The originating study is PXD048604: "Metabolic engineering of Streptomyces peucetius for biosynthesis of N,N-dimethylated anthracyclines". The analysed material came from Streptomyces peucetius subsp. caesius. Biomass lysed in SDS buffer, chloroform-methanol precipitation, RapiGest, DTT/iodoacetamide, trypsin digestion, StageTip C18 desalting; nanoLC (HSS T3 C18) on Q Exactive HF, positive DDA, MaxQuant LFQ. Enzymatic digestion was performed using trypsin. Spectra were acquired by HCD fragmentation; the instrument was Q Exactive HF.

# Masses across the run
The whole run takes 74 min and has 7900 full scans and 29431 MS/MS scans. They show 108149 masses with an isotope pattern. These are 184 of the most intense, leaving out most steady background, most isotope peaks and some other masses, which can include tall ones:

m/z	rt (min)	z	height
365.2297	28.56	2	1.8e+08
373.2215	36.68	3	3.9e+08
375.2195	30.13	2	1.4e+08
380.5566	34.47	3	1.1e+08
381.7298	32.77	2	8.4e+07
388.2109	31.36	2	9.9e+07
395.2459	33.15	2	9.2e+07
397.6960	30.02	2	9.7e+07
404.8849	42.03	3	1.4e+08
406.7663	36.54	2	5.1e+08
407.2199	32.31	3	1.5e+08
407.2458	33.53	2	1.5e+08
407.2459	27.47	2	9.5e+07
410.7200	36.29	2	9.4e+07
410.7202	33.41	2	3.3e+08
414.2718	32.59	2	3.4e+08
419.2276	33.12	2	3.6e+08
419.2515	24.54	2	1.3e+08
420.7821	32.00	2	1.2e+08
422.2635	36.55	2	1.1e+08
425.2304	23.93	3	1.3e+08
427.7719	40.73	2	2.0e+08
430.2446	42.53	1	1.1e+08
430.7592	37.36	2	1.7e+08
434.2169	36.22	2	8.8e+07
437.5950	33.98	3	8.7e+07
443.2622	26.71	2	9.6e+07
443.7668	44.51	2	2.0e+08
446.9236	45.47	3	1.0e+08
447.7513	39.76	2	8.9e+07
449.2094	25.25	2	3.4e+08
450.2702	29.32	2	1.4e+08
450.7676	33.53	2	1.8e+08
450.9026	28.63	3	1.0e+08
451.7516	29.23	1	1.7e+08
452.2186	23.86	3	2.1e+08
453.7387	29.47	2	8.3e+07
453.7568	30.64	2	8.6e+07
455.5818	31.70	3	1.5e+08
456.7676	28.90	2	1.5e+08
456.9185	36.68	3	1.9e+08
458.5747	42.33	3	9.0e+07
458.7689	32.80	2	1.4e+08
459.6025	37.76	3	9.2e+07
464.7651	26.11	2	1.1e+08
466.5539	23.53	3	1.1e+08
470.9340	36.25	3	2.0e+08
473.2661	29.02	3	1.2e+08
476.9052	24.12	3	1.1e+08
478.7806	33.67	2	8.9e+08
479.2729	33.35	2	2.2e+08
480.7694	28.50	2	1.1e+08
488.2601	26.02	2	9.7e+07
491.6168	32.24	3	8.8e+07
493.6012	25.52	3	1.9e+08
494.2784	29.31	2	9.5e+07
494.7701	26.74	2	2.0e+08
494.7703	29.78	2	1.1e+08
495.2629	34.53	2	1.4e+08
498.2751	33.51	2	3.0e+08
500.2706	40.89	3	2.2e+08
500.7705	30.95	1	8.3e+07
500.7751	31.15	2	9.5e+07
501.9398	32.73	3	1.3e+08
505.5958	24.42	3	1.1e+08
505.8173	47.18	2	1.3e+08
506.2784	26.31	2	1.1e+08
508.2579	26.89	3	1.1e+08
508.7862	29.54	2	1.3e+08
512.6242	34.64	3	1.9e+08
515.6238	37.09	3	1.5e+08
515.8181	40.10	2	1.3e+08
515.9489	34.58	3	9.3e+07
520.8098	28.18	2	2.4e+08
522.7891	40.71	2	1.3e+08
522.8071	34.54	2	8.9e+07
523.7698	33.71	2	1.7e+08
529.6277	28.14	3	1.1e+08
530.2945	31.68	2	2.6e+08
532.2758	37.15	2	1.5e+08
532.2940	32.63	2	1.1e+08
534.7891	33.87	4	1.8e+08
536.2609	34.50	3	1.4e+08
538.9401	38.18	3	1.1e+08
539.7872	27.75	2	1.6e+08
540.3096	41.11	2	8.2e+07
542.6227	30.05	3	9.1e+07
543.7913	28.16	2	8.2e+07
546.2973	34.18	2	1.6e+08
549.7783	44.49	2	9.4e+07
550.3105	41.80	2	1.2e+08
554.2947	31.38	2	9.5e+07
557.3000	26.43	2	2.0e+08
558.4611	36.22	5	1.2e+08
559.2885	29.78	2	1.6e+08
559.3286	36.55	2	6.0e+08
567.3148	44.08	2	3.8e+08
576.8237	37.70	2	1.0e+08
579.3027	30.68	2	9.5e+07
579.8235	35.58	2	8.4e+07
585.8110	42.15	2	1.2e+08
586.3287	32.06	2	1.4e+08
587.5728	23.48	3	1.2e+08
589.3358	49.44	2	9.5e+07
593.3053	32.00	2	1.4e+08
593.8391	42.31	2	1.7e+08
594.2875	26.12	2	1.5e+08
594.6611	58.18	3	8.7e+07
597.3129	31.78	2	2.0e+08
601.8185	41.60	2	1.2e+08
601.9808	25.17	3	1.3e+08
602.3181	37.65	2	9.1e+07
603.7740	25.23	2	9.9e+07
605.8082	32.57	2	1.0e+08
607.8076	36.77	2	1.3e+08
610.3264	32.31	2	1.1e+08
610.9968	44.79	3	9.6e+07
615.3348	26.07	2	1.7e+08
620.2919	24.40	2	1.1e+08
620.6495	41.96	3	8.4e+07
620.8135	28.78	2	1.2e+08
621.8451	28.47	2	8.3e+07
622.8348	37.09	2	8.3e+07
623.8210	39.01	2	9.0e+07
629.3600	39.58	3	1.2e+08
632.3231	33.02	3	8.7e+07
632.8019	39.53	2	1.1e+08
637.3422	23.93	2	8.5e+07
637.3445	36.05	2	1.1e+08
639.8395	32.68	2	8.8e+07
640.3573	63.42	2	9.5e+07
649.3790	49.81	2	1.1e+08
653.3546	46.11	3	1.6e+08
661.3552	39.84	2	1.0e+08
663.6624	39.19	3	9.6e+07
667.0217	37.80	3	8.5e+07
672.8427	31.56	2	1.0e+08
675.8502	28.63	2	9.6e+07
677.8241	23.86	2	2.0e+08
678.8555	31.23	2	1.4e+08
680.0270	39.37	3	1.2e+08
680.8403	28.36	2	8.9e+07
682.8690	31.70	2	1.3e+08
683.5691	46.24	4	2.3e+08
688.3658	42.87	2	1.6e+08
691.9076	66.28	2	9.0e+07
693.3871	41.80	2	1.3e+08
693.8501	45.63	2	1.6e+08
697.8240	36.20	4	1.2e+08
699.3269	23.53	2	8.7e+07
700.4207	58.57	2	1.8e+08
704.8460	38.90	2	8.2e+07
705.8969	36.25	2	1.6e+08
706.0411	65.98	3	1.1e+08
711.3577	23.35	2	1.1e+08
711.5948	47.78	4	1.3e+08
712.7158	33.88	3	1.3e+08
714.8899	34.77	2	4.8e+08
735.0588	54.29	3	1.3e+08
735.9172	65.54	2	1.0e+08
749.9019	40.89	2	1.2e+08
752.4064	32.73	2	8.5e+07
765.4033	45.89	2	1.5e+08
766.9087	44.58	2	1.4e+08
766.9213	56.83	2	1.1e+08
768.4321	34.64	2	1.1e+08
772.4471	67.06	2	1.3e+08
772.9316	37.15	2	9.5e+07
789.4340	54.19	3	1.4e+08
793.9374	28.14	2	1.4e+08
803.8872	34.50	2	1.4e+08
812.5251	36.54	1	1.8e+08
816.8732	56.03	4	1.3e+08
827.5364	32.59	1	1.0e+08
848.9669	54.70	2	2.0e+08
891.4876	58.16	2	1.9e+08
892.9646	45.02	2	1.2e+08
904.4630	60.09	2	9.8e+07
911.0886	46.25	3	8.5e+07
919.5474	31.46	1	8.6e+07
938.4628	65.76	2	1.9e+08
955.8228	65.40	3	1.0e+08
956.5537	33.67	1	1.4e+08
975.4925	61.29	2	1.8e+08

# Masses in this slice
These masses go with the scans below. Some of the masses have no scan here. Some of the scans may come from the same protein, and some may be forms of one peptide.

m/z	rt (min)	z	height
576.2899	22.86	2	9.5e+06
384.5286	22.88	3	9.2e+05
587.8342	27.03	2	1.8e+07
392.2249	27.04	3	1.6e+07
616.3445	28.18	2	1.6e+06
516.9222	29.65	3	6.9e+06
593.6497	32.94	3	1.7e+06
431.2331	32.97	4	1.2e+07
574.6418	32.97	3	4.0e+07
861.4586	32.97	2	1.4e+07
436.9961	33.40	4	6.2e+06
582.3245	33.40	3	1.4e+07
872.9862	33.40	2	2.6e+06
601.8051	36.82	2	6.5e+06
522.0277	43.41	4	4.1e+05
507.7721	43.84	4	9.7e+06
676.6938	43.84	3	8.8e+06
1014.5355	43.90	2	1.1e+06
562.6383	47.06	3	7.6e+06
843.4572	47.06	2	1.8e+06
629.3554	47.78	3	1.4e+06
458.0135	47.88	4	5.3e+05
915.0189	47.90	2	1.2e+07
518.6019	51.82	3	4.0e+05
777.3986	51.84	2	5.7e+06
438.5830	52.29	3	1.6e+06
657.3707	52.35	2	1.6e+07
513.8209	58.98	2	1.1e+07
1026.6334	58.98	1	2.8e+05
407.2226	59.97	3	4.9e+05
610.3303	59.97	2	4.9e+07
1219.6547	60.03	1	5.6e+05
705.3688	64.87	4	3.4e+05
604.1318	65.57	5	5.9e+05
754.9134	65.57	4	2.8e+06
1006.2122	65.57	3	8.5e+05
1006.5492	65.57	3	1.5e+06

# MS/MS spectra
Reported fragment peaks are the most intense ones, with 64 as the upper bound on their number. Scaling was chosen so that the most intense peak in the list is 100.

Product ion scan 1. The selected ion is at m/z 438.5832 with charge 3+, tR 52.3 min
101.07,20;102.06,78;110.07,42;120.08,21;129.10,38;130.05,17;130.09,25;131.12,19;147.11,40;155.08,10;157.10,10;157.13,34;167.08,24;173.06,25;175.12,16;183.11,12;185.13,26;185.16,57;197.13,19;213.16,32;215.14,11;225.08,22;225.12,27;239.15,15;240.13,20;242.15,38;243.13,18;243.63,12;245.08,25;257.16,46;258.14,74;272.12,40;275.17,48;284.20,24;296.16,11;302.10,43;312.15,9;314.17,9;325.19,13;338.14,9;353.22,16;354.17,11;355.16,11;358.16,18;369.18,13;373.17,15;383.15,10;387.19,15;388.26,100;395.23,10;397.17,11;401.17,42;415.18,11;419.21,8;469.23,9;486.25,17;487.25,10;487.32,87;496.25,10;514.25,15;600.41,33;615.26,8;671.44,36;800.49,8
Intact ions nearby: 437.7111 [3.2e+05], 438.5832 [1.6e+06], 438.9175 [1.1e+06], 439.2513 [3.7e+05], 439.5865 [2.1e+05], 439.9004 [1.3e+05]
Top hit: VGDEIEALVLQK
Confidence: 99%
Alternative assignments: nothing close
Protein: 30S ribosomal protein S1 (rpsA, A0ABY6I3I2)
Annotated peaks: y3+ 388.26, y4+ 487.32, imm(E) 102.06, y2-NH3+ 258.14, y2+ 275.17, y2-H2O+ 257.16, GDE internal 302.10, b4+ 401.17, y1+ 147.11, b3+ 272.12, a2+ 129.10, y6+ 671.44, y5+ 600.41, y1-NH3+ 130.09, ALV internal 284.20, imm(Q) 101.07, DEI internal 358.16, a5+ 486.25, a4+ 373.17, b5+ 514.25, GDEI internal 415.18, IEA-H2O internal 296.16, b5-H2O+ 496.25, b4-H2O+ 383.15, b2+ 157.10, IEA internal 314.17, y7+ 800.49

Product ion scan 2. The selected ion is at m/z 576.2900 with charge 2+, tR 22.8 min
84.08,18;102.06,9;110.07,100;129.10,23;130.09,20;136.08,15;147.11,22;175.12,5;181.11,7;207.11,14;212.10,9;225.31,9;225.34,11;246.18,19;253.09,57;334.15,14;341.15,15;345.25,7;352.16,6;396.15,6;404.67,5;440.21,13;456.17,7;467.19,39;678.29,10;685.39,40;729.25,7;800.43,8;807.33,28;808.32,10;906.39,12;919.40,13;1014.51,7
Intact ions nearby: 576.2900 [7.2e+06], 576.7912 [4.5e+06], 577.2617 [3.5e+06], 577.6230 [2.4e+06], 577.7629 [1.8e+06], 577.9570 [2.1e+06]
Top hit: HDVDPNEVVK
Confidence: 99%
Alternative assignments: nothing close
Protein: 30S ribosomal protein S1 (rpsA, A0ABY6I3I2)
Annotated peaks: imm(H) 110.07, b2+ 253.09, y6+ 685.39, b4+ 467.19, b7+ 807.33, y1-H2O+ 129.10, y1+ 147.11, y1-NH3+ 130.09, y2+ 246.18, imm(K-NH3) 84.08, PNE internal 341.15, b3-H2O+ 334.15, PNEV internal 440.21, b8+ 906.39, b6+ 678.29, PN internal 212.10, imm(E) 102.06, y7+ 800.43, y9+ 1014.51, y3+ 345.25, DPNE internal 456.17, b3+ 352.16

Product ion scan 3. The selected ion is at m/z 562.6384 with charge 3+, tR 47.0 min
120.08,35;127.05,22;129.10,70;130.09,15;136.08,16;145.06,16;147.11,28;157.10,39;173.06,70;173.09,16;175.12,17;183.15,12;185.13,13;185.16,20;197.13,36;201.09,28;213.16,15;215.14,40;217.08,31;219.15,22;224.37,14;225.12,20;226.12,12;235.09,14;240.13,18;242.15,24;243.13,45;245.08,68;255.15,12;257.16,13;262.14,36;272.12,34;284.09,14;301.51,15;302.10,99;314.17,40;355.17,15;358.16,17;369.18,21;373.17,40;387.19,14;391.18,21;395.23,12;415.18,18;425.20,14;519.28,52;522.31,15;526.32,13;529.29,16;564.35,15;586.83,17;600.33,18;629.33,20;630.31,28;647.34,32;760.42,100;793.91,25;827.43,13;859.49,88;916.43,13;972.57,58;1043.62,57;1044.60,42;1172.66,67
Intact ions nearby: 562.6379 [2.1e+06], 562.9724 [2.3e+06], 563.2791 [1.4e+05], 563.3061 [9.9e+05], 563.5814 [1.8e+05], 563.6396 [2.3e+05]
Against scan 1, this peptide measures about 372.17 Da heavier. Recurring here: that scan's b2+, b3+ and y1+. Moved by the same mass: that scan's y2+ to 647.34 (y5+ here), y3+ to 760.42 (y6+ here), y4+ to 859.49 (y7+ here), y5+ to 972.57 (y8+ here), y6+ to 1043.62 (y9+ here).
Top hit: VGDEIEALVLQKEDK
Confidence: 99%
Alternative assignments: nothing close
Protein: 30S ribosomal protein S1 (rpsA, A0ABY6I3I2)
Annotated peaks: y6+ 760.42, GDE internal 302.10, y7+ 859.49, GD internal 173.06, a2+ 129.10, DE internal 245.08, y10+ 1172.66, y8+ 972.57, y9+ 1043.62, y4+ 519.28, EI internal 243.13, y3-H2O+ 373.17, IEA internal 314.17, EI-CO internal 215.14, b2+ 157.10, y2+ 262.14, b3+ 272.12, y5+ 647.34, DE-CO internal 217.08, y1+ 147.11, y5-NH3+ 630.31, EA internal 201.09, y14++ 793.91, LQ internal 242.15, y3+ 391.18, EI-H2O internal 225.12, LV-CO internal 185.16, y5-H2O+ 629.33, GDEI internal 415.18, DEI internal 358.16, y10++ 586.83, GD-CO internal 145.06, EA-CO internal 173.09, y9++ 522.31, y1-NH3+ 130.09, LV internal 213.16, GDE-H2O internal 284.09, QK internal 257.16, AL internal 185.13

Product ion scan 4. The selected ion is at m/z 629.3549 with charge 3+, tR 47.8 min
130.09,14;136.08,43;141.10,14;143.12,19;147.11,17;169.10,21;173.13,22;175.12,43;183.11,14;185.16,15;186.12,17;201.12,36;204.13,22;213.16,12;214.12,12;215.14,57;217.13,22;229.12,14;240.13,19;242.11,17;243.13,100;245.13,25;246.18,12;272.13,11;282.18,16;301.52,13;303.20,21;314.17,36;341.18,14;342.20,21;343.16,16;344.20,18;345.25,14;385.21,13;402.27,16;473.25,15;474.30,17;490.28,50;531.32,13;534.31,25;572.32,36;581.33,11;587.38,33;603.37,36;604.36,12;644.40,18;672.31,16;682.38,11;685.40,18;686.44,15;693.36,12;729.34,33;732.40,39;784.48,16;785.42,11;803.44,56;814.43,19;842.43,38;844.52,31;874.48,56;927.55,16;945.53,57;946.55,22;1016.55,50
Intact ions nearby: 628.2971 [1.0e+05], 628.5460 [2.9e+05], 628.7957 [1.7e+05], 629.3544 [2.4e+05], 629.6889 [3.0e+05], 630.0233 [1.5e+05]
Top hit: [Carbamidomethyl]-IKEEDGIVTGTVIEVVK
Confidence: 50%
Alternative assignments: IK[Carbamidomethyl]EEDGIVTGTVIEVVK, probability 20%; something else, probability 30%
Protein: 30S ribosomal protein S1 (rpsA, A0ABY6I3I2), if the peptide is right
Annotated peaks (first sequence): b7+ 842.43, b6+ 729.34, y5+ 587.38, y8+ 844.52, y3++ 173.13, VIE internal 342.20, a1+ 143.12, a7+ 814.43, y4+ 474.30, y1+ 147.11, b2-NH3+ 282.18, b5+ 672.31, y9-H2O+ 927.55, y6+ 686.44, y1-NH3+ 130.09, b2-H2O++ 141.10, y3+ 345.25, DGIV internal 385.21, y2+ 246.18, y15-H2O++ 785.42

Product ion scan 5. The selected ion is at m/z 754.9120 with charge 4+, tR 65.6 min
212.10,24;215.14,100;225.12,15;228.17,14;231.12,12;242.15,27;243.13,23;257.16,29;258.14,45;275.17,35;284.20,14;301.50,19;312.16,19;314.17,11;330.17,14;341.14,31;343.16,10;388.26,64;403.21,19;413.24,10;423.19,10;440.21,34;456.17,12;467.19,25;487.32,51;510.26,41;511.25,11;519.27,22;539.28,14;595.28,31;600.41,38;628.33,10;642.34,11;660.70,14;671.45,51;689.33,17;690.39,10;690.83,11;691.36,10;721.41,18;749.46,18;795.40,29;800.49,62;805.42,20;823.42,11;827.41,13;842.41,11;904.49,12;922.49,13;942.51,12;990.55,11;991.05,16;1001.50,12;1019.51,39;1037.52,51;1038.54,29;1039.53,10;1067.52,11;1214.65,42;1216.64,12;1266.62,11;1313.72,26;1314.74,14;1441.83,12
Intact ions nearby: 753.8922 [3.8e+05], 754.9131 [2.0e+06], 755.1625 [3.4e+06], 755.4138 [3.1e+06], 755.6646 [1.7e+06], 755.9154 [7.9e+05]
Relative to scan 1, this peptide measures about 1702.89 Da heavier. The peaks in common include scan 1's y2+, y3+, y4+, y5+, y6+ and y7+.
Top hit: ELSIKHDVDPNEVVKVGDEIEALVLQK
Confidence: 99%
Alternative assignments: nothing close
Protein: 30S ribosomal protein S1 (rpsA, A0ABY6I3I2)
Annotated peaks: a2+ 215.14, y3+ 388.26, y7+ 800.49, y4+ 487.32, y6+ 671.45, b9+ 1037.52, y2-NH3+ 258.14, y11+ 1214.65, b9-H2O++ 510.26, b9-H2O+ 1019.51, y5+ 600.41, y2+ 275.17, PNEV internal 440.21, PNE internal 341.14, y2-H2O+ 257.16, LQ internal 242.15, y12+ 1313.72, HDVD internal 467.19, PN internal 212.10, b2+ 243.13, b9++ 519.27, b7-H2O+ 805.42, b3-H2O+ 312.16, b7-H2O++ 403.21, y13++ 721.41, b12++ 689.33, y18++ 13C 991.05, b2-H2O+ 225.12, PNEVV internal 539.28, VK internal 228.17, b3+ 330.17, ALV internal 284.20, y18+++ 660.70, b8+ 922.49, b8-H2O+ 904.49, y13+ 1441.83, DPNE internal 456.17, y18++ 990.55, b7+ 823.42, IEA internal 314.17, NEV internal 343.16, EALV internal 413.24, b6-H2O+ 690.39, b6-NH3+ 691.36

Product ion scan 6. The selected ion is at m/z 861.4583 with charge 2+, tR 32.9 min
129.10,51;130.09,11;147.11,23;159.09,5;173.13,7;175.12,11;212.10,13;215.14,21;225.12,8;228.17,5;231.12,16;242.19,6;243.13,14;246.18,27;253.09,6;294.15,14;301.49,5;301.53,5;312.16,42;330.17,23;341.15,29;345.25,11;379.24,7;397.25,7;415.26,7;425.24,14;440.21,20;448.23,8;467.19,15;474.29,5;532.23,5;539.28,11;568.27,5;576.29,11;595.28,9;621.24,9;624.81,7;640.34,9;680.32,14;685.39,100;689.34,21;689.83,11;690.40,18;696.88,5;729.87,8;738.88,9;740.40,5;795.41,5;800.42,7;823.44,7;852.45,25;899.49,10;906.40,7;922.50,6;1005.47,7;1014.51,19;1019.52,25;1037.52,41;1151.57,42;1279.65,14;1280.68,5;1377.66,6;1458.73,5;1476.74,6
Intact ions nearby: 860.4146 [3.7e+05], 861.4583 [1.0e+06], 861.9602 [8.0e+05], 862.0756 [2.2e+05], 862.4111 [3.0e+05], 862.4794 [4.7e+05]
Against scan 2, the neutral mass is about 570.34 Da heavier. The peaks in common include that scan's y1+, y2+, y3+, y6+, y7+ and y9+. Shifted by that mass: that scan's b2+ to 823.44 (b7+ here), b3+ to 922.50 (b8+ here), b4+ to 1037.52 (b9+ here), b7+ to 1377.66 (b12+ here), b8+ to 1476.74 (b13+ here).
Top hit: ELSIKHDVDPNEVVK
Confidence: 99%
Alternative assignments: nothing close
Protein: 30S ribosomal protein S1 (rpsA, A0ABY6I3I2)
Annotated peaks: y6+ 685.39, y1-H2O+ 129.10, b3-H2O+ 312.16, y10+ 1151.57, b9+ 1037.52, PNE internal 341.15, y2+ 246.18, precursor-H2O++ 852.45, b9-H2O+ 1019.52, b3+ 330.17, y1+ 147.11, a2+ 215.14, b12++ 689.34, PNEV internal 440.21, y9+ 1014.51, b6-H2O+ 690.40, HDVD internal 467.19, b2+ 243.13, b4-H2O+ 425.24, b12-H2O++ 680.32, y11+ 1279.65, PN internal 212.10, y3+ 345.25, PNEVV internal 539.28, y10++ 576.29, y1-NH3+ 130.09, y8+ 899.49, b13++ 738.88, y11++ 640.34, b2-H2O+ 225.12, b13-H2O++ 729.87, y7+ 800.42, b7+ 823.44, b11++ 624.81, b12+ 1377.66, IK internal 242.19, b13+ 1476.74, b8+ 922.50, HD internal 253.09, y4+ 474.29, y13++ 740.40, y2-H2O+ 228.17, b13-H2O+ 1458.73, y12++ 696.88

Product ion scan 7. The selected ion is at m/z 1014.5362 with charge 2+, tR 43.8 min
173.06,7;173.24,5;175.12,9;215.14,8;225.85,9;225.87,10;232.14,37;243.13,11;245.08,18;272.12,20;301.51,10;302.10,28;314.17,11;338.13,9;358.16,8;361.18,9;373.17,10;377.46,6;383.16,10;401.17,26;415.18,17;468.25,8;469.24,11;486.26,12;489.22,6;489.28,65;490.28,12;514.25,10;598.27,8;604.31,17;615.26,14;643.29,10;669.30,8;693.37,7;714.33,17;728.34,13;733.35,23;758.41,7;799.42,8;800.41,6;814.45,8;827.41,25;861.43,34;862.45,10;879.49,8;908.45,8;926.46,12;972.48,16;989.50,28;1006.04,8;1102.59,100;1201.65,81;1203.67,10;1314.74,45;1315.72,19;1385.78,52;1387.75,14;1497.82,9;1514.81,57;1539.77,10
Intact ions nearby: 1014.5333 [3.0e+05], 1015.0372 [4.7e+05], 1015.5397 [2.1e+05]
Against scan 3, this peptide measures about 342.16 Da heavier. The peaks in common include that scan's b3+. Shifted by that mass: that scan's y1+ to 489.28 (y4+ here), y2+ to 604.31 (y5+ here), y3+ to 733.35 (y6+ here), y4+ to 861.43 (y7+ here), y5+ to 989.50 (y8+ here).
Top hit: VGDEIEALVLQKEDKEGR
Confidence: 99%
Alternative assignments: nothing close
Protein: 30S ribosomal protein S1 (rpsA, A0ABY6I3I2)
Annotated peaks: y9+ 1102.59, y10+ 1201.65, y4+ 489.28, y13+ 1514.81, y12+ 1385.78, y11+ 1314.74, y2+ 232.14, y7+ 861.43, y8+ 989.50, GDE internal 302.10, b4+ 401.17, b8+ 827.41, y6+ 733.35, b3+ 272.12, DE internal 245.08, GDEI internal 415.18, y5+ 604.31, b7+ 714.33, y8-NH3+ 972.48, a5+ 486.26, EI internal 243.13, IEA internal 314.17, b4-H2O+ 383.16, b6+ 643.29, b5+ 514.25, b14+ 1539.77, y1+ 175.12, y3+ 361.18, y14++ 814.45, a8+ 799.42, EI-CO internal 215.14, GD internal 173.06

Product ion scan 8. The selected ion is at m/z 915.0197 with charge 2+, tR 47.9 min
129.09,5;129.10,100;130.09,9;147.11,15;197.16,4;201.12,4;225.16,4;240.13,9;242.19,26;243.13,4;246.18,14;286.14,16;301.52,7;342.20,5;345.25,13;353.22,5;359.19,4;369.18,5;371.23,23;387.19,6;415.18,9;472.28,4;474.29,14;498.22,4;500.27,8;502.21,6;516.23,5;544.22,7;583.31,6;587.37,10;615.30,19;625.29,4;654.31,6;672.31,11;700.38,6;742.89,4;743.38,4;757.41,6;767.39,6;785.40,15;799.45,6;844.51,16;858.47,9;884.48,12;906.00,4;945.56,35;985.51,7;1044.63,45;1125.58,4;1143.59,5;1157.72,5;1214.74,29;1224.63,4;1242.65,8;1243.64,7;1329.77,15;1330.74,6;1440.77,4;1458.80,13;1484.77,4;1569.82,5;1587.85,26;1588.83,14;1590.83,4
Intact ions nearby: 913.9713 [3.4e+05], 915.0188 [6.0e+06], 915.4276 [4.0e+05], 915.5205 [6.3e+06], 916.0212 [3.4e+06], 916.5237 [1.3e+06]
Top hit: IKEEDGIVTGTVIEVVK
Confidence: 99%
Alternative assignments: nothing close
Protein: 30S ribosomal protein S1 (rpsA, A0ABY6I3I2)
Annotated peaks: y1-H2O+ 129.10, y10+ 1044.63, y9+ 945.56, y12+ 1214.74, y15+ 1587.85, b2+ 242.19, b3+ 371.23, b5+ 615.30, y8+ 844.51, DGI internal 286.14, b7+ 785.40, y1+ 147.11, y13+ 1329.77, y2+ 246.18, y4+ 474.29, y3+ 345.25, y14+ 1458.80, b8+ 884.48, b6+ 672.31, y5+ 587.37, EDGI internal 415.18, y1-NH3+ 130.09, y16++ 858.47, b12+ 1242.65, b4+ 500.27, b9+ 985.51, a7+ 757.41, KEE internal 387.19, b7-H2O+ 767.39, b6-H2O+ 654.31, KEED internal 502.21, y11+ 1157.72, KEE-H2O internal 369.18, b3-H2O+ 353.22, y15-H2O+ 1569.82, VIE internal 342.20, b11+ 1143.59, b14+ 1484.77, a4+ 472.28, VT internal 201.12, b14++ 742.89, b12-H2O+ 1224.63, y14-H2O+ 1440.77, b11-H2O+ 1125.58, precursor-H2O++ 906.00, b2-NH3+ 225.16, IE internal 243.13, VTGT internal 359.19

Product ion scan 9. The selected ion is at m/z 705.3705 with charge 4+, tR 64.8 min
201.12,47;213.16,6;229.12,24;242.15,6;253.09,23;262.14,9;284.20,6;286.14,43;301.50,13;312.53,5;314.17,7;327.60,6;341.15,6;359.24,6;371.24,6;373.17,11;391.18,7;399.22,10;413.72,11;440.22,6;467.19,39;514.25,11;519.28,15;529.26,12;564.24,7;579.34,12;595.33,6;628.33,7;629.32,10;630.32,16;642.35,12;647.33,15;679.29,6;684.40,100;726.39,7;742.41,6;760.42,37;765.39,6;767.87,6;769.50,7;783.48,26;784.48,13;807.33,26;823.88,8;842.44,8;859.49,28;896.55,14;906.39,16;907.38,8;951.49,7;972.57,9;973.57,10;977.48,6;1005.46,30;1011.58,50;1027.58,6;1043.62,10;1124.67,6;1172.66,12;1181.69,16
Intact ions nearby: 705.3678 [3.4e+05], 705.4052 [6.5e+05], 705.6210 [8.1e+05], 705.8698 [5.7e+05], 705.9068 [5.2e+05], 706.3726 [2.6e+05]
Relative to scan 3, this peptide measures about 1132.56 Da heavier. Shared peaks include that scan's y3+, y4+, y5+, y6+, y7+, y8+, y9+ and y10+.
Top hit: HDVDPNEVVKVGDEIEALVLQKEDK
Confidence: 99%
Alternative assignments: nothing close
Protein: 30S ribosomal protein S1 (rpsA, A0ABY6I3I2)
Annotated peaks: b4+ 467.19, y6+ 760.42, b9+ 1005.46, y7+ 859.49, b7+ 807.33, b2+ 253.09, y5-NH3+ 630.32, b8+ 906.39, y4+ 519.28, y5+ 647.33, y23++++ 642.35, y10+ 1172.66, y3-H2O+ 373.17, y5-H2O+ 629.32, y9+ 1043.62, y8+ 13C 973.57, y2+ 262.14, y8+ 972.57, IEA internal 314.17, b5+ 564.24, y3+ 391.18, y6-H2O+ 742.41, PNE internal 341.15, a9+ 977.48, ALV internal 284.20
Further peaks fit a co-eluting peptide: DIGIDLVPVEALR, charge 2, m/z 705.41; its peaks: b2+ 229.12, b3+ 286.14, b4+ 399.22, b5+ 514.25, y6+ 684.40, y8+ 896.55, y10+ 1124.67, y11+ 1181.69

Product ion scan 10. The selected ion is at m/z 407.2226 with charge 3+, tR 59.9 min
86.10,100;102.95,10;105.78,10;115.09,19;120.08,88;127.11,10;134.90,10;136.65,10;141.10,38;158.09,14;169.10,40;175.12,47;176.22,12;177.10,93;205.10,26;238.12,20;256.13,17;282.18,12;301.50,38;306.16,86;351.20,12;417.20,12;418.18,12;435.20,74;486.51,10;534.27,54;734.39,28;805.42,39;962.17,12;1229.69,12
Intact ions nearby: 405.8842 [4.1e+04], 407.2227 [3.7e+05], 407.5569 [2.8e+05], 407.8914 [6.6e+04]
Top hit: GFLPASLVEMR
Confidence: 99%
Alternative assignments: nothing close
Protein: 30S ribosomal protein S1 (rpsA, A0ABY6I3I2)
Annotated peaks: imm(L/I) 86.10, a2+ 177.10, imm(F) 120.08, y2+ 306.16, y3+ 435.20, y4+ 534.27, y1+ 175.12, PA internal 169.10, y7+ 805.42, PA-CO internal 141.10, y8+++ 301.50, y6+ 734.39, b2+ 205.10, PAS-H2O internal 238.12, PAS internal 256.13, y1-NH3+ 158.09, LPA internal 282.18, y3-NH3+ 418.18

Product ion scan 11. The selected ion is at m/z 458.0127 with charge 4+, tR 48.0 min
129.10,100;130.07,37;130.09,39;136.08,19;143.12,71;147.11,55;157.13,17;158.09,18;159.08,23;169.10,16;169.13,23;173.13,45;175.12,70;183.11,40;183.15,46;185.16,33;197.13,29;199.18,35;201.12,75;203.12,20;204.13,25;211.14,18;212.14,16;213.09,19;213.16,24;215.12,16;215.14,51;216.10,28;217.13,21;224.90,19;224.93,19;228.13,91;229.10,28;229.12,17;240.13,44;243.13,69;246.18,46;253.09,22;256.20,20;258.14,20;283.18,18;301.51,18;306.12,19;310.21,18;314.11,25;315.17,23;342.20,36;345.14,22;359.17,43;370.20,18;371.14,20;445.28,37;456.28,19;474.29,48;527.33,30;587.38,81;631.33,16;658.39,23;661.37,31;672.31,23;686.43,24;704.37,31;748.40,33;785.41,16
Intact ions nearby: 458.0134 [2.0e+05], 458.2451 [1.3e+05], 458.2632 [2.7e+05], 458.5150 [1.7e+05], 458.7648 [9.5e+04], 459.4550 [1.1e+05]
The same neutral mass as scan 8, at another charge and at about the same time. Shared peaks include scan 8's b7+, y1+, y2+, y4+ and y5+.
Top hit: IKEEDGIVTGTVIEVVK
Confidence: 90%
Alternative assignments: nothing close
Protein: 30S ribosomal protein S1 (rpsA, A0ABY6I3I2)
Annotated peaks: y1-H2O+ 129.10, y5+ 587.38, y1+ 147.11, y4+ 474.29, y2+ 246.18, y3++ 173.13, y1-NH3+ 130.09, y4-H2O+ 456.28, b7+ 785.41

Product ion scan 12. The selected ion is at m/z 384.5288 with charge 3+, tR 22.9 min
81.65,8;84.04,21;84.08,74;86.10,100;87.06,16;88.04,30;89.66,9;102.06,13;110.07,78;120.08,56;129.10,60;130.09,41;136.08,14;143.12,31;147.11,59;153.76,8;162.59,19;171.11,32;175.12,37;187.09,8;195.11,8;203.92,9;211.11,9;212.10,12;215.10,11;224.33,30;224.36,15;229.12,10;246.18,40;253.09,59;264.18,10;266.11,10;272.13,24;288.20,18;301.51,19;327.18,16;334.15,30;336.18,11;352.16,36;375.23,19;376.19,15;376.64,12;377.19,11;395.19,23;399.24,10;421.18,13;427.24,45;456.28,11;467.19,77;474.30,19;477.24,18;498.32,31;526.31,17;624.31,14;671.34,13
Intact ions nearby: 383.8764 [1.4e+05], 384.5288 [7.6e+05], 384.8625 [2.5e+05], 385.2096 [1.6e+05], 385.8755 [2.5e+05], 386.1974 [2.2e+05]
The same neutral mass as scan 2, at another charge and at about the same time. Shared peaks include that scan's b2+, b3+, b4+, y1+ and y2+.
Top hit: HDVDPNEVVK
Confidence: 99%
Alternative assignments: nothing close
Protein: 30S ribosomal protein S1 (rpsA, A0ABY6I3I2)
Annotated peaks: imm(H) 110.07, b4+ 467.19, imm(K-NH3) 84.08, y1-H2O+ 129.10, b2+ 253.09, y1+ 147.11, y1-NH3+ 130.09, y2+ 246.18, b3+ 352.16, imm(D) 88.04, b3-H2O+ 334.15, imm(E-H2O) 84.04, y4+ 474.30, imm(N) 87.06, imm(E) 102.06, y4-H2O+ 456.28

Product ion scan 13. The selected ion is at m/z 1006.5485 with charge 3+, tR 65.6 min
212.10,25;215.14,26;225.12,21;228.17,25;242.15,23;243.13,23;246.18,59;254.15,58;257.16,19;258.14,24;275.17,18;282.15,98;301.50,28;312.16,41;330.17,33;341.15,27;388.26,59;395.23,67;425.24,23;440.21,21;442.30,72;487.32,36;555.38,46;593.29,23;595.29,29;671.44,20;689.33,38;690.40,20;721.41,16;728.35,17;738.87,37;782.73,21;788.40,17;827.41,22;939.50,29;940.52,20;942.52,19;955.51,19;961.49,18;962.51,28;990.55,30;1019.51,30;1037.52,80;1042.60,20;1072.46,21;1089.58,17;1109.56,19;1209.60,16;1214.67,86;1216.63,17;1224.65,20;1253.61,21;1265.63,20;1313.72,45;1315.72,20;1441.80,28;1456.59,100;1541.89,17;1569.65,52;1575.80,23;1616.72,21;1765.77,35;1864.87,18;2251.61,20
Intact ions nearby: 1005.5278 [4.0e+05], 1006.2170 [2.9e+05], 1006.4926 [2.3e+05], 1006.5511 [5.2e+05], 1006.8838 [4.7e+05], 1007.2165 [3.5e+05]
Top hit: ELSIKHDVDPNEVVKVGDEIEALVLQK as its M+1 isotope
Confidence: 99%
Alternative assignments: nothing close
Protein: 30S ribosomal protein S1 (rpsA, A0ABY6I3I2)
Annotated peaks: y11+ 1214.67, b9+ 1037.52, y3+ 388.26, y12+ 1313.72, b3-H2O+ 312.16, b12++ 689.33, b13++ 738.87, y4+ 487.32, b3+ 330.17, b9-H2O+ 1019.51, y18++ 990.55, y13+ 1441.80, PNE internal 341.15, a2+ 215.14, y2-NH3+ 258.14, b2+ 243.13, b4-H2O+ 425.24, b14+ 1575.80, PNEV internal 440.21, b2-H2O+ 225.12, b23++ 1265.63, b6-H2O+ 690.40, y9+ 1042.60, y6+ 671.44, y2+ 275.17, b14++ 788.40, y13++ 721.41

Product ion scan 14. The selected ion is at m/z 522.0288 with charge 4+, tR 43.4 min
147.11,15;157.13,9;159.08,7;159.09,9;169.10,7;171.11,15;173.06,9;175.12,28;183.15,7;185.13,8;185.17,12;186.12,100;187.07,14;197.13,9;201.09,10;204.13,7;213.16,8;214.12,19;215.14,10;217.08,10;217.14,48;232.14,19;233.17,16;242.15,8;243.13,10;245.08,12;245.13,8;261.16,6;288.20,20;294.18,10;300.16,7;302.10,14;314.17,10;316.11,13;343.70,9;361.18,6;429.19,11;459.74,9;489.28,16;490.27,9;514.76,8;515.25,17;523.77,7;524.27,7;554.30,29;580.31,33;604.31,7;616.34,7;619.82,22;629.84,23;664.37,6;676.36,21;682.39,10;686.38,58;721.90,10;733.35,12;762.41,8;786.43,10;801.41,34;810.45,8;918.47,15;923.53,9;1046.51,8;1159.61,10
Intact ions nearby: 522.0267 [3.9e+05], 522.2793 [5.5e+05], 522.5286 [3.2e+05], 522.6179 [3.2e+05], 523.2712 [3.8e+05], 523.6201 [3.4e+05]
Compared with scan 7, this peptide measures about 57.03 Da heavier. Recurring here: that scan's y1+, y2+, y3+, y4+, y5+ and y6+. Moved by the same mass: that scan's y7+ to 918.47, y8+ to 1046.51, y9+ to 1159.61.
Top hit: VGDEIEALVLQK[Carbamidomethyl]EDKEGR
Confidence: 90%
Alternative assignments: nothing close
Protein: 30S ribosomal protein S1 (rpsA, A0ABY6I3I2)
Annotated peaks: y11++ 686.38, y9++ 580.31, y1+ 175.12, y10++ 629.84, y2+ 232.14, y8-NH3++ 515.25, y4+ 489.28, y7+ 918.47, GDE internal 302.10, y6+ 733.35, IEA internal 314.17, y13++ 786.43, y12++ 721.90, y9+ 1159.61, y7++ 459.74, y8-H2O++ 514.76, y8+ 1046.51, y5+ 604.31, y8++ 13C 524.27, y8++ 523.77, y3+ 361.18

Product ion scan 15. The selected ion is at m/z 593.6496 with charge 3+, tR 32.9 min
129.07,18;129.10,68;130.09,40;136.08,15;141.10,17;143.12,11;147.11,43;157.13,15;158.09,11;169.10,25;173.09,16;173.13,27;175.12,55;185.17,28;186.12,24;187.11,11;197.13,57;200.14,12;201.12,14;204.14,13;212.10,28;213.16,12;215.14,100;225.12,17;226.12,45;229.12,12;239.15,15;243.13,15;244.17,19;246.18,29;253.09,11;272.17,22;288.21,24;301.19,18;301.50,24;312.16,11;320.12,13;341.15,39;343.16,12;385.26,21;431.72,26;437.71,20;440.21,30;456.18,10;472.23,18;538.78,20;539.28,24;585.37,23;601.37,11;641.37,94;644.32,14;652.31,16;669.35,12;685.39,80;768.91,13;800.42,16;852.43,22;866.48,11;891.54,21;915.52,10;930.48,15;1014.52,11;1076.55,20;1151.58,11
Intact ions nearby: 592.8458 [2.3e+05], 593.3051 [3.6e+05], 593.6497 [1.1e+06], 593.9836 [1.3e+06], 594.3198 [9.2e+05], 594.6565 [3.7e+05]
Against scan 6, the neutral mass is about 57.02 Da heavier. Recurring here: that scan's b2+, y1+, y2+, y6+, y7+, y9+ and y10+. Moved by the same mass, divided by the ion's charge: that scan's y13++ to 768.91.
Top hit: ELSIK[Carbamidomethyl]HDVDPNEVVK
Confidence: 65%
Alternative assignments: ELSIKH[Carbamidomethyl]DVDPNEVVK, probability 5%; something else, probability 30%
Protein: 30S ribosomal protein S1 (rpsA, A0ABY6I3I2), if the peptide is right
Annotated peaks (first sequence): a2+ 215.14, y6+ 685.39, y1-H2O+ 129.10, y1+ 147.11, y1-NH3+ 130.09, PNE internal 341.15, PNEV internal 440.21, y2+ 246.18, y3++ 173.13, b7-H2O++ 431.72, PNEVV internal 539.28, b9-H2O++ 538.78, b9-H2O+ 1076.55, b2-H2O+ 225.12, y7+ 800.42, b2+ 243.13, b11-H2O++ 644.32, y13++ 768.91, NEV internal 343.16, b3-H2O+ 312.16, y9+ 1014.52, y10+ 1151.58, DPNE internal 456.18

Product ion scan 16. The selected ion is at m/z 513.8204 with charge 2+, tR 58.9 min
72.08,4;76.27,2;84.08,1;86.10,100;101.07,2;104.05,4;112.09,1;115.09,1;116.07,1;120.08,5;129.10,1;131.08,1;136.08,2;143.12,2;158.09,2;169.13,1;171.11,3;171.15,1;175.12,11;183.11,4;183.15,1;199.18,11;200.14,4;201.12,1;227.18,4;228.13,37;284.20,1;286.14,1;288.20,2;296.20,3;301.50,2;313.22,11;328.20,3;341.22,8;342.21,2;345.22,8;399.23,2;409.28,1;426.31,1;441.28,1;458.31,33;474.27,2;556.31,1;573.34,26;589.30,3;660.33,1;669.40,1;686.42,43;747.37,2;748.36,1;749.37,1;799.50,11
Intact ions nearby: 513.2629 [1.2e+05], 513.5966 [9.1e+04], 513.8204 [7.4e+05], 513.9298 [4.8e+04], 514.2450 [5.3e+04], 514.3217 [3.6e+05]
Top hit: GGLILDIGLR
Confidence: 99%
Alternative assignments: nothing close
Protein: 30S ribosomal protein S1 (rpsA, A0ABY6I3I2)
Annotated peaks: imm(L/I) 86.10, y6+ 686.42, b3+ 228.13, y4+ 458.31, y5+ 573.34, a4+ 313.22, LI-CO internal 199.18, y1+ 175.12, y7+ 799.50, y3+ 345.22, b4+ 341.22, a3+ 200.14, LI internal 227.18, y3-NH3+ 328.20, GL internal 171.11, GL-CO internal 143.12, y1-NH3+ 158.09, LDIG internal 399.23, y2+ 288.20, GLI internal 284.20, y4-NH3+ 441.28, y5-NH3+ 556.31, imm(R-NH3) 112.09, y6-NH3+ 669.40

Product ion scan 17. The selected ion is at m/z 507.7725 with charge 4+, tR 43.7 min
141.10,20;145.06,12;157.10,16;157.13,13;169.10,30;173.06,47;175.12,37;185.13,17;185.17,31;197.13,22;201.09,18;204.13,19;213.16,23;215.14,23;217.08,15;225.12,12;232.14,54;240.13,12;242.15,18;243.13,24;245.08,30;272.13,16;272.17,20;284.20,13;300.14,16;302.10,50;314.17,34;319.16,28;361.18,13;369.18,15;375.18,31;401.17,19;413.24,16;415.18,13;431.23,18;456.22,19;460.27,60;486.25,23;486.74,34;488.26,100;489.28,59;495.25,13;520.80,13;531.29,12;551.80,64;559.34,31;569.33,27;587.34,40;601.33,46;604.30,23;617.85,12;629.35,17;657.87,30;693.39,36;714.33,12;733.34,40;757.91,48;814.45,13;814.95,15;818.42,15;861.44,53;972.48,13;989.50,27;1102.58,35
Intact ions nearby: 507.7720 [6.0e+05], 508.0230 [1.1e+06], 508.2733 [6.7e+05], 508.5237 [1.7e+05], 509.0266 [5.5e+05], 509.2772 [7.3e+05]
The same neutral mass as scan 7, in a different charge state and at about the same time. Shared peaks include that scan's y3+, y4+, y5+, y6+, y7+, y8+, y9+ and y14++.
Top hit: VGDEIEALVLQKEDKEGR
Confidence: 99%
Alternative assignments: nothing close
Protein: 30S ribosomal protein S1 (rpsA, A0ABY6I3I2)
Annotated peaks: y9++ 551.80, y4+ 489.28, y2+ 232.14, y7+ 861.44, GDE internal 302.10, y13++ 757.91, GD internal 173.06, y10++ 601.33, y6+ 733.34, y1+ 175.12, y12++ 693.39, y9+ 1102.58, IEA internal 314.17, y8-NH3++ 486.74, LV-CO internal 185.17, DE internal 245.08, y11++ 657.87, y8+ 989.50, EI internal 243.13, EI-CO internal 215.14, LV internal 213.16, y8-H2O++ 486.25, y5+ 604.30, b4+ 401.17, LQ internal 242.15, EA internal 201.09, y7++ 431.23, AL internal 185.13, b2+ 157.10, EALV internal 413.24, b3+ 272.13, y14++ 13C 814.95, DE-CO internal 217.08, y8++ 495.25, ALV internal 284.20, GDEI internal 415.18, y14++ 814.45, AL-CO internal 157.13, y3+ 361.18, y8-NH3+ 972.48, EI-H2O internal 225.12, b7+ 714.33, GD-CO internal 145.06

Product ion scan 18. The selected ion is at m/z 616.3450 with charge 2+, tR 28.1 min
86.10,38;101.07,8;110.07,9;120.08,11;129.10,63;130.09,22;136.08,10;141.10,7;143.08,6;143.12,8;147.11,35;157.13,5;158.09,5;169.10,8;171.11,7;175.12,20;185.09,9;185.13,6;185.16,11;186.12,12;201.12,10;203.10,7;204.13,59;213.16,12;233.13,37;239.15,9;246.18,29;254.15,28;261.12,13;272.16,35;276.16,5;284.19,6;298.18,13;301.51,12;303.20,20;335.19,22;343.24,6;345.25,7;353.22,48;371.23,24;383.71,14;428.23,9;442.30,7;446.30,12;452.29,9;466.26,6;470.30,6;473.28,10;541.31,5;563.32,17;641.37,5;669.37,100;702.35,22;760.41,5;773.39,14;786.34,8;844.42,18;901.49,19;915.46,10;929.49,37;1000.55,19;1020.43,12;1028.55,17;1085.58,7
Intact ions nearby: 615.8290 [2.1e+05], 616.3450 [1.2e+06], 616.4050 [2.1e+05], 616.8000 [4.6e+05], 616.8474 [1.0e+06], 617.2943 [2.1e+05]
Top hit: VRD[Carbamidomethyl]LQPYVGK
Confidence: 55%
Alternative assignments: [Carbamidomethyl]-VRDLQPYVGK, probability 15%; something else, probability 30%
Protein: 30S ribosomal protein S1 (rpsA, A0ABY6I3I2), if the peptide is right
Annotated peaks (first sequence): b5+ 669.37, y1-H2O+ 129.10, y2+ 204.13, imm(L/I) 86.10, b7+ 929.49, y1+ 147.11, b5++ 335.19, y1-NH3+ 130.09, y3+ 303.20, a7+ 901.49, y5+ 563.32, b8+ 1028.55, b6++ 383.71, y2-H2O+ 186.12, imm(Y) 136.08, b2-NH3+ 239.15, b3+ 428.23, imm(Q) 101.07, b9+ 1085.58, y4+ 466.26, a5+ 641.37, b4+ 541.31

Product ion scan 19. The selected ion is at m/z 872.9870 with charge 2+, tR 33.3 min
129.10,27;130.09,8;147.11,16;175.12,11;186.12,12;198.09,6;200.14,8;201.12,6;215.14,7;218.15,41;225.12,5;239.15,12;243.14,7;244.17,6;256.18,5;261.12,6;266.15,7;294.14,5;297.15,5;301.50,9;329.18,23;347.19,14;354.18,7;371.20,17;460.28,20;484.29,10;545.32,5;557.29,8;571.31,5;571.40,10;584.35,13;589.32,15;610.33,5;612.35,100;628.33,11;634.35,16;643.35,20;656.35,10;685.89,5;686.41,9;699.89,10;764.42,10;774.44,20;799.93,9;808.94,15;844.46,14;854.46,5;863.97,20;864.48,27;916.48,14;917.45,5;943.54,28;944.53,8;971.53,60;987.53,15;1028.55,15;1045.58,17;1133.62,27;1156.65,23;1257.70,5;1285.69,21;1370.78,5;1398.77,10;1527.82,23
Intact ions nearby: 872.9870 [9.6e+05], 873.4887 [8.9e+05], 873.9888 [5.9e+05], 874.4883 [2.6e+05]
Top hit: VRDLQPYVGKELEAK
Confidence: 99%
Alternative assignments: nothing close
Protein: 30S ribosomal protein S1 (rpsA, A0ABY6I3I2)
Annotated peaks: b5+ 612.35, b8+ 971.53, y2+ 218.15, a8+ 943.54, precursor-NH3++ 864.48, y1-H2O+ 129.10, y10+ 1133.62, y3-H2O+ 329.18, b10+ 1156.65, b13+ 1527.82, b11+ 1285.69, y4+ 460.28, precursor-H2O++ 863.97, y7+ 774.44, b11++ 643.35, b3+ 371.20, y1+ 147.11, b11-H2O++ 634.35, b9+ 1028.55, y5+ 589.32, y3+ 347.19, a5+ 584.35, b2-NH3+ 239.15, GK internal 186.12, b13++ 764.42, b12++ 699.89, b4+ 484.29, b12+ 1398.77, b14++ 799.93, y1-NH3+ 130.09, y2-H2O+ 200.14, b3-NH3+ 354.18, EL-CO internal 215.14, EL internal 243.14, y2-NH3+ 201.12, PY internal 261.12, y5-H2O+ 571.31, b2+ 256.18, a12+ 1370.78, a11+ 1257.70, EL-H2O internal 225.12, b7-H2O+ 854.46

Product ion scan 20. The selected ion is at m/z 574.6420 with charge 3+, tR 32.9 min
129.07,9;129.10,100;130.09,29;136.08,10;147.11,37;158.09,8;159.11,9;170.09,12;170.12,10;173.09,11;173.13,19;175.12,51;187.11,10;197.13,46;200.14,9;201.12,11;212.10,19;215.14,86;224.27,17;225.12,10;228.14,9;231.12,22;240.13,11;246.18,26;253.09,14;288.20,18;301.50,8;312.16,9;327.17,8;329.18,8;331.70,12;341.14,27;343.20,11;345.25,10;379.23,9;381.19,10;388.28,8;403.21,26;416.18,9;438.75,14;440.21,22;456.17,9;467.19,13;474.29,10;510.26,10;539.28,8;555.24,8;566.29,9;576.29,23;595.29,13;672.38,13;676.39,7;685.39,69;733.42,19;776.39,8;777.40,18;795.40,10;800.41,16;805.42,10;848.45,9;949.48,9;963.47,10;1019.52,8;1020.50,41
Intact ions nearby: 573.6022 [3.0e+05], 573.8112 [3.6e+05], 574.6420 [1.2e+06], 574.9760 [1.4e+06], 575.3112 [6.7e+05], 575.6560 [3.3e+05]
The same neutral mass as scan 6, at another charge and at about the same time. The peaks in common include that scan's y1+, y2+, y3+, y4+, y6+ and y10++.
Top hit: ELSIKHDVDPNEVVK
Confidence: 99%
Alternative assignments: nothing close
Protein: 30S ribosomal protein S1 (rpsA, A0ABY6I3I2)
Annotated peaks: y1-H2O+ 129.10, a2+ 215.14, y6+ 685.39, b9-NH3+ 1020.50, y1+ 147.11, y1-NH3+ 130.09, PNE internal 341.14, b7-H2O++ 403.21, y2+ 246.18, y10++ 576.29, PNEV internal 440.21, y3++ 173.13, HDVD internal 467.19, y6++ 343.20, y3+ 345.25, b9-H2O++ 510.26, KHD internal 381.19, b7-H2O+ 805.42, y4+ 474.29, b2-H2O+ 225.12, DPNE internal 456.17, b3-H2O+ 312.16, PNEVV internal 539.28, b9-H2O+ 1019.52

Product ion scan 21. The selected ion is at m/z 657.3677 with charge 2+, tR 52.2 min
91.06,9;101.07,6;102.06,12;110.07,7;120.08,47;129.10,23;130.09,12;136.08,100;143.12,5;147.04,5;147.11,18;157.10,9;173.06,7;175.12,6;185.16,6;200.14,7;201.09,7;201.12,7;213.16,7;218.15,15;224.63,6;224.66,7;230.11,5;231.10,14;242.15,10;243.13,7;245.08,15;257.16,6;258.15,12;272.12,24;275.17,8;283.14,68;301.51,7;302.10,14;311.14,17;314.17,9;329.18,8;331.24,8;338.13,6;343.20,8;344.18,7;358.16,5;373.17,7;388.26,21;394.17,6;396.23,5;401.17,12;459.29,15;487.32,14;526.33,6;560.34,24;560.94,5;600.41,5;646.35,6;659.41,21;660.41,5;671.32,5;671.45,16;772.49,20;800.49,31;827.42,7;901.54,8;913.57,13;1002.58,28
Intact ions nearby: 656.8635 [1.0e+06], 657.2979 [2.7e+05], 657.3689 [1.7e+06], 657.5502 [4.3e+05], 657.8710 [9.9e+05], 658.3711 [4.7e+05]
Same neutral mass as scan 1, in a different charge state and at about the same time. The peaks in common include that scan's b4+, y1+, y2+, y3+, y4+, y5+, y6+ and y7+.
Top hit: VGDEIEALVLQK
Confidence: 99%
Alternative assignments: nothing close
Protein: 30S ribosomal protein S1 (rpsA, A0ABY6I3I2)
Annotated peaks: y7+ 800.49, b3+ 272.12, a2+ 129.10, y3+ 388.26, y1+ 147.11, y6+ 671.45, y4+ 487.32, GDE internal 302.10, y8+ 913.57, imm(E) 102.06, y2-NH3+ 258.15, y1-NH3+ 130.09, b4+ 401.17, IEA internal 314.17, b2+ 157.10, y2+ 275.17, a4+ 373.17, b8+ 827.42, y2-H2O+ 257.16, imm(Q) 101.07, DEI internal 358.16, y5+ 600.41

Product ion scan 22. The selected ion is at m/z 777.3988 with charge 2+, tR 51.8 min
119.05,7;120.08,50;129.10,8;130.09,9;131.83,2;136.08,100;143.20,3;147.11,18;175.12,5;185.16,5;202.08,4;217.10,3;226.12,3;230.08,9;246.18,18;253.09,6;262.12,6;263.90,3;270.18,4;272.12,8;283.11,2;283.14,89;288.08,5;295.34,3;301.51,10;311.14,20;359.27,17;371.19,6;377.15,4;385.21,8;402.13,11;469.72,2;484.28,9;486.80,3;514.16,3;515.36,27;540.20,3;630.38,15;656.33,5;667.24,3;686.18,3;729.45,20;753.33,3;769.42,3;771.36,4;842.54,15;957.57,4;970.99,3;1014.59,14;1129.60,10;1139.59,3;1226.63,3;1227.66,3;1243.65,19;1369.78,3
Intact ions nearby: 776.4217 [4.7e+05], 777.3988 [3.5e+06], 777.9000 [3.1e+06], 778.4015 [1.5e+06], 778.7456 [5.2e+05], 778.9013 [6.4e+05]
Top hit: YFNDGDIVDGVIVK
Confidence: 99%
Alternative assignments: nothing close
Protein: 30S ribosomal protein S1 (rpsA, A0ABY6I3I2)
Annotated peaks: imm(Y) 136.08, a2+ 283.14, imm(F) 120.08, y5+ 515.36, y7+ 729.45, b2+ 311.14, y12+ 1243.65, y2+ 246.18, y1+ 147.11, y3+ 359.27, y6+ 630.38, y8+ 842.54, y10+ 1014.59, NDGD internal 402.13, y11+ 1129.60, ND internal 230.08, y1-NH3+ 130.09, GDIV internal 385.21, VDG internal 272.12, y1-H2O+ 129.10, VDGV internal 371.19, FN internal 262.12, DGD internal 288.08, FND internal 377.15, y9+ 957.57, ND-CO internal 202.08, GVI internal 270.18, y12-NH3+ 1226.63

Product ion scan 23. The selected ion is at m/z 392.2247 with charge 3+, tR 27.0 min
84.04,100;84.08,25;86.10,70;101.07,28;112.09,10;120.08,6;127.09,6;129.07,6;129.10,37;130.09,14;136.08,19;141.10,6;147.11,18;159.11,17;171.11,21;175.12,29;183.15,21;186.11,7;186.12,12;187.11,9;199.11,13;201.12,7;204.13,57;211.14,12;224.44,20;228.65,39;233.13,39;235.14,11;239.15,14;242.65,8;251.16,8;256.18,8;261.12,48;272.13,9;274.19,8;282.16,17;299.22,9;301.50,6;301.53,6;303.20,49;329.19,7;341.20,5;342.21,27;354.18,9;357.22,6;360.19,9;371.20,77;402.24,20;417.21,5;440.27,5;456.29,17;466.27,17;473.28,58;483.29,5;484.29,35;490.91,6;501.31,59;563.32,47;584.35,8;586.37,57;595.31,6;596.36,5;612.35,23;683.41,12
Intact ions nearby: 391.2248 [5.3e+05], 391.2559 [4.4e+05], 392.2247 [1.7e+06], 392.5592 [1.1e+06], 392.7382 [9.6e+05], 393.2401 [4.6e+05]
Against scan 19, this peptide measures about 570.31 Da lighter. The peaks in common include that scan's b2+, b3+, b4+, b5+ and y1+. Shifted by that mass: that scan's y7+ to 204.13 (y2+ here), y10+ to 563.32 (y5+ here).
Top hit: VRDLQPYVGK
Confidence: 99%
Alternative assignments: nothing close
Protein: 30S ribosomal protein S1 (rpsA, A0ABY6I3I2)
Annotated peaks: imm(Q-NH3) 84.04, b3+ 371.20, imm(L/I) 86.10, y2+ 204.13, y3+ 303.20, y5+ 563.32, y1-H2O+ 129.10, b4+ 484.29, imm(Q) 101.07, imm(K-NH3) 84.08, b5+ 612.35, imm(Y) 136.08, y1+ 147.11, y4+ 466.27, a4+ 456.29, y5++ 282.16, y1-NH3+ 130.09, b2-NH3+ 239.15, y2-H2O+ 186.12, imm(R-NH3) 112.09, PYV internal 360.19, b3-NH3+ 354.18, y2-NH3+ 187.11, a5+ 584.35, b4++ 242.65, b2+ 256.18, b3++ 186.11, b2-NH3++ 120.08, b5-NH3+ 595.31

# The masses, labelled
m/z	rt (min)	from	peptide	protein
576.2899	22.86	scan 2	HDVDPNEVVK	rpsA
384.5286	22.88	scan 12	HDVDPNEVVK	rpsA
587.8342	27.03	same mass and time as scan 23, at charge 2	VRDLQPYVGK	rpsA
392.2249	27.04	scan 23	VRDLQPYVGK	rpsA
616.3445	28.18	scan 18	VRD[Carbamidomethyl]LQPYVGK (uncertain)	rpsA, if the peptide is right
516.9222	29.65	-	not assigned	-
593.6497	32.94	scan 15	ELSIK[Carbamidomethyl]HDVDPNEVVK (uncertain)	rpsA, if the peptide is right
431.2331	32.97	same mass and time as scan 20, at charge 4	ELSIKHDVDPNEVVK	rpsA
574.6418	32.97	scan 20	ELSIKHDVDPNEVVK	rpsA
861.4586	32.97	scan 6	ELSIKHDVDPNEVVK	rpsA
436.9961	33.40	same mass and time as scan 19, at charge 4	VRDLQPYVGKELEAK	rpsA
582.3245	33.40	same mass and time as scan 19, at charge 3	VRDLQPYVGKELEAK	rpsA
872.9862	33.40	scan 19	VRDLQPYVGKELEAK	rpsA
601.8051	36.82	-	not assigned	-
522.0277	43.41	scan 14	VGDEIEALVLQK[Carbamidomethyl]EDKEGR	rpsA
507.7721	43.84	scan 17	VGDEIEALVLQKEDKEGR	rpsA
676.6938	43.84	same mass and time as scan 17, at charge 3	VGDEIEALVLQKEDKEGR	rpsA
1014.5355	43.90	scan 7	VGDEIEALVLQKEDKEGR	rpsA
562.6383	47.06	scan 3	VGDEIEALVLQKEDK	rpsA
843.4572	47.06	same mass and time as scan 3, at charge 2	VGDEIEALVLQKEDK	rpsA
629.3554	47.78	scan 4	[Carbamidomethyl]-IKEEDGIVTGTVIEVVK (uncertain)	rpsA, if the peptide is right
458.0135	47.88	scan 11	IKEEDGIVTGTVIEVVK	rpsA
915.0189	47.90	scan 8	IKEEDGIVTGTVIEVVK	rpsA
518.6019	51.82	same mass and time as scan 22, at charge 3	YFNDGDIVDGVIVK	rpsA
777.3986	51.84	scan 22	YFNDGDIVDGVIVK	rpsA
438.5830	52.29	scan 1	VGDEIEALVLQK	rpsA
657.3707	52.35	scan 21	VGDEIEALVLQK	rpsA
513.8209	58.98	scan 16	GGLILDIGLR	rpsA
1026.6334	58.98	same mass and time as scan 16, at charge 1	GGLILDIGLR	rpsA
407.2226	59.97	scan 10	GFLPASLVEMR	rpsA
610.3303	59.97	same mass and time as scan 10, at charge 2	GFLPASLVEMR	rpsA
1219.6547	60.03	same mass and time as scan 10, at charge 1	GFLPASLVEMR	rpsA
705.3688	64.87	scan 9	HDVDPNEVVKVGDEIEALVLQKEDK	rpsA
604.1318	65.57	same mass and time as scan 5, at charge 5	ELSIKHDVDPNEVVKVGDEIEALVLQK	rpsA
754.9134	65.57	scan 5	ELSIKHDVDPNEVVKVGDEIEALVLQK	rpsA
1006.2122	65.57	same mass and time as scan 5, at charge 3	ELSIKHDVDPNEVVKVGDEIEALVLQK	rpsA
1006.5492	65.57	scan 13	ELSIKHDVDPNEVVKVGDEIEALVLQK as its M+1 isotope	rpsA

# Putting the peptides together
- Scans 1, 2, 3, 5, 6, 7, 8, 9, 10, 11, 12, 13, 14, 16, 17, 19, 20, 21, 22 and 23: 13 peptides of 30S ribosomal protein S1 (rpsA, A0ABY6I3I2). These scans cover residues 35-48, 70-102, 122-159 and 161-175 of its 500 residues. Scans 4, 15 and 18 may belong here too.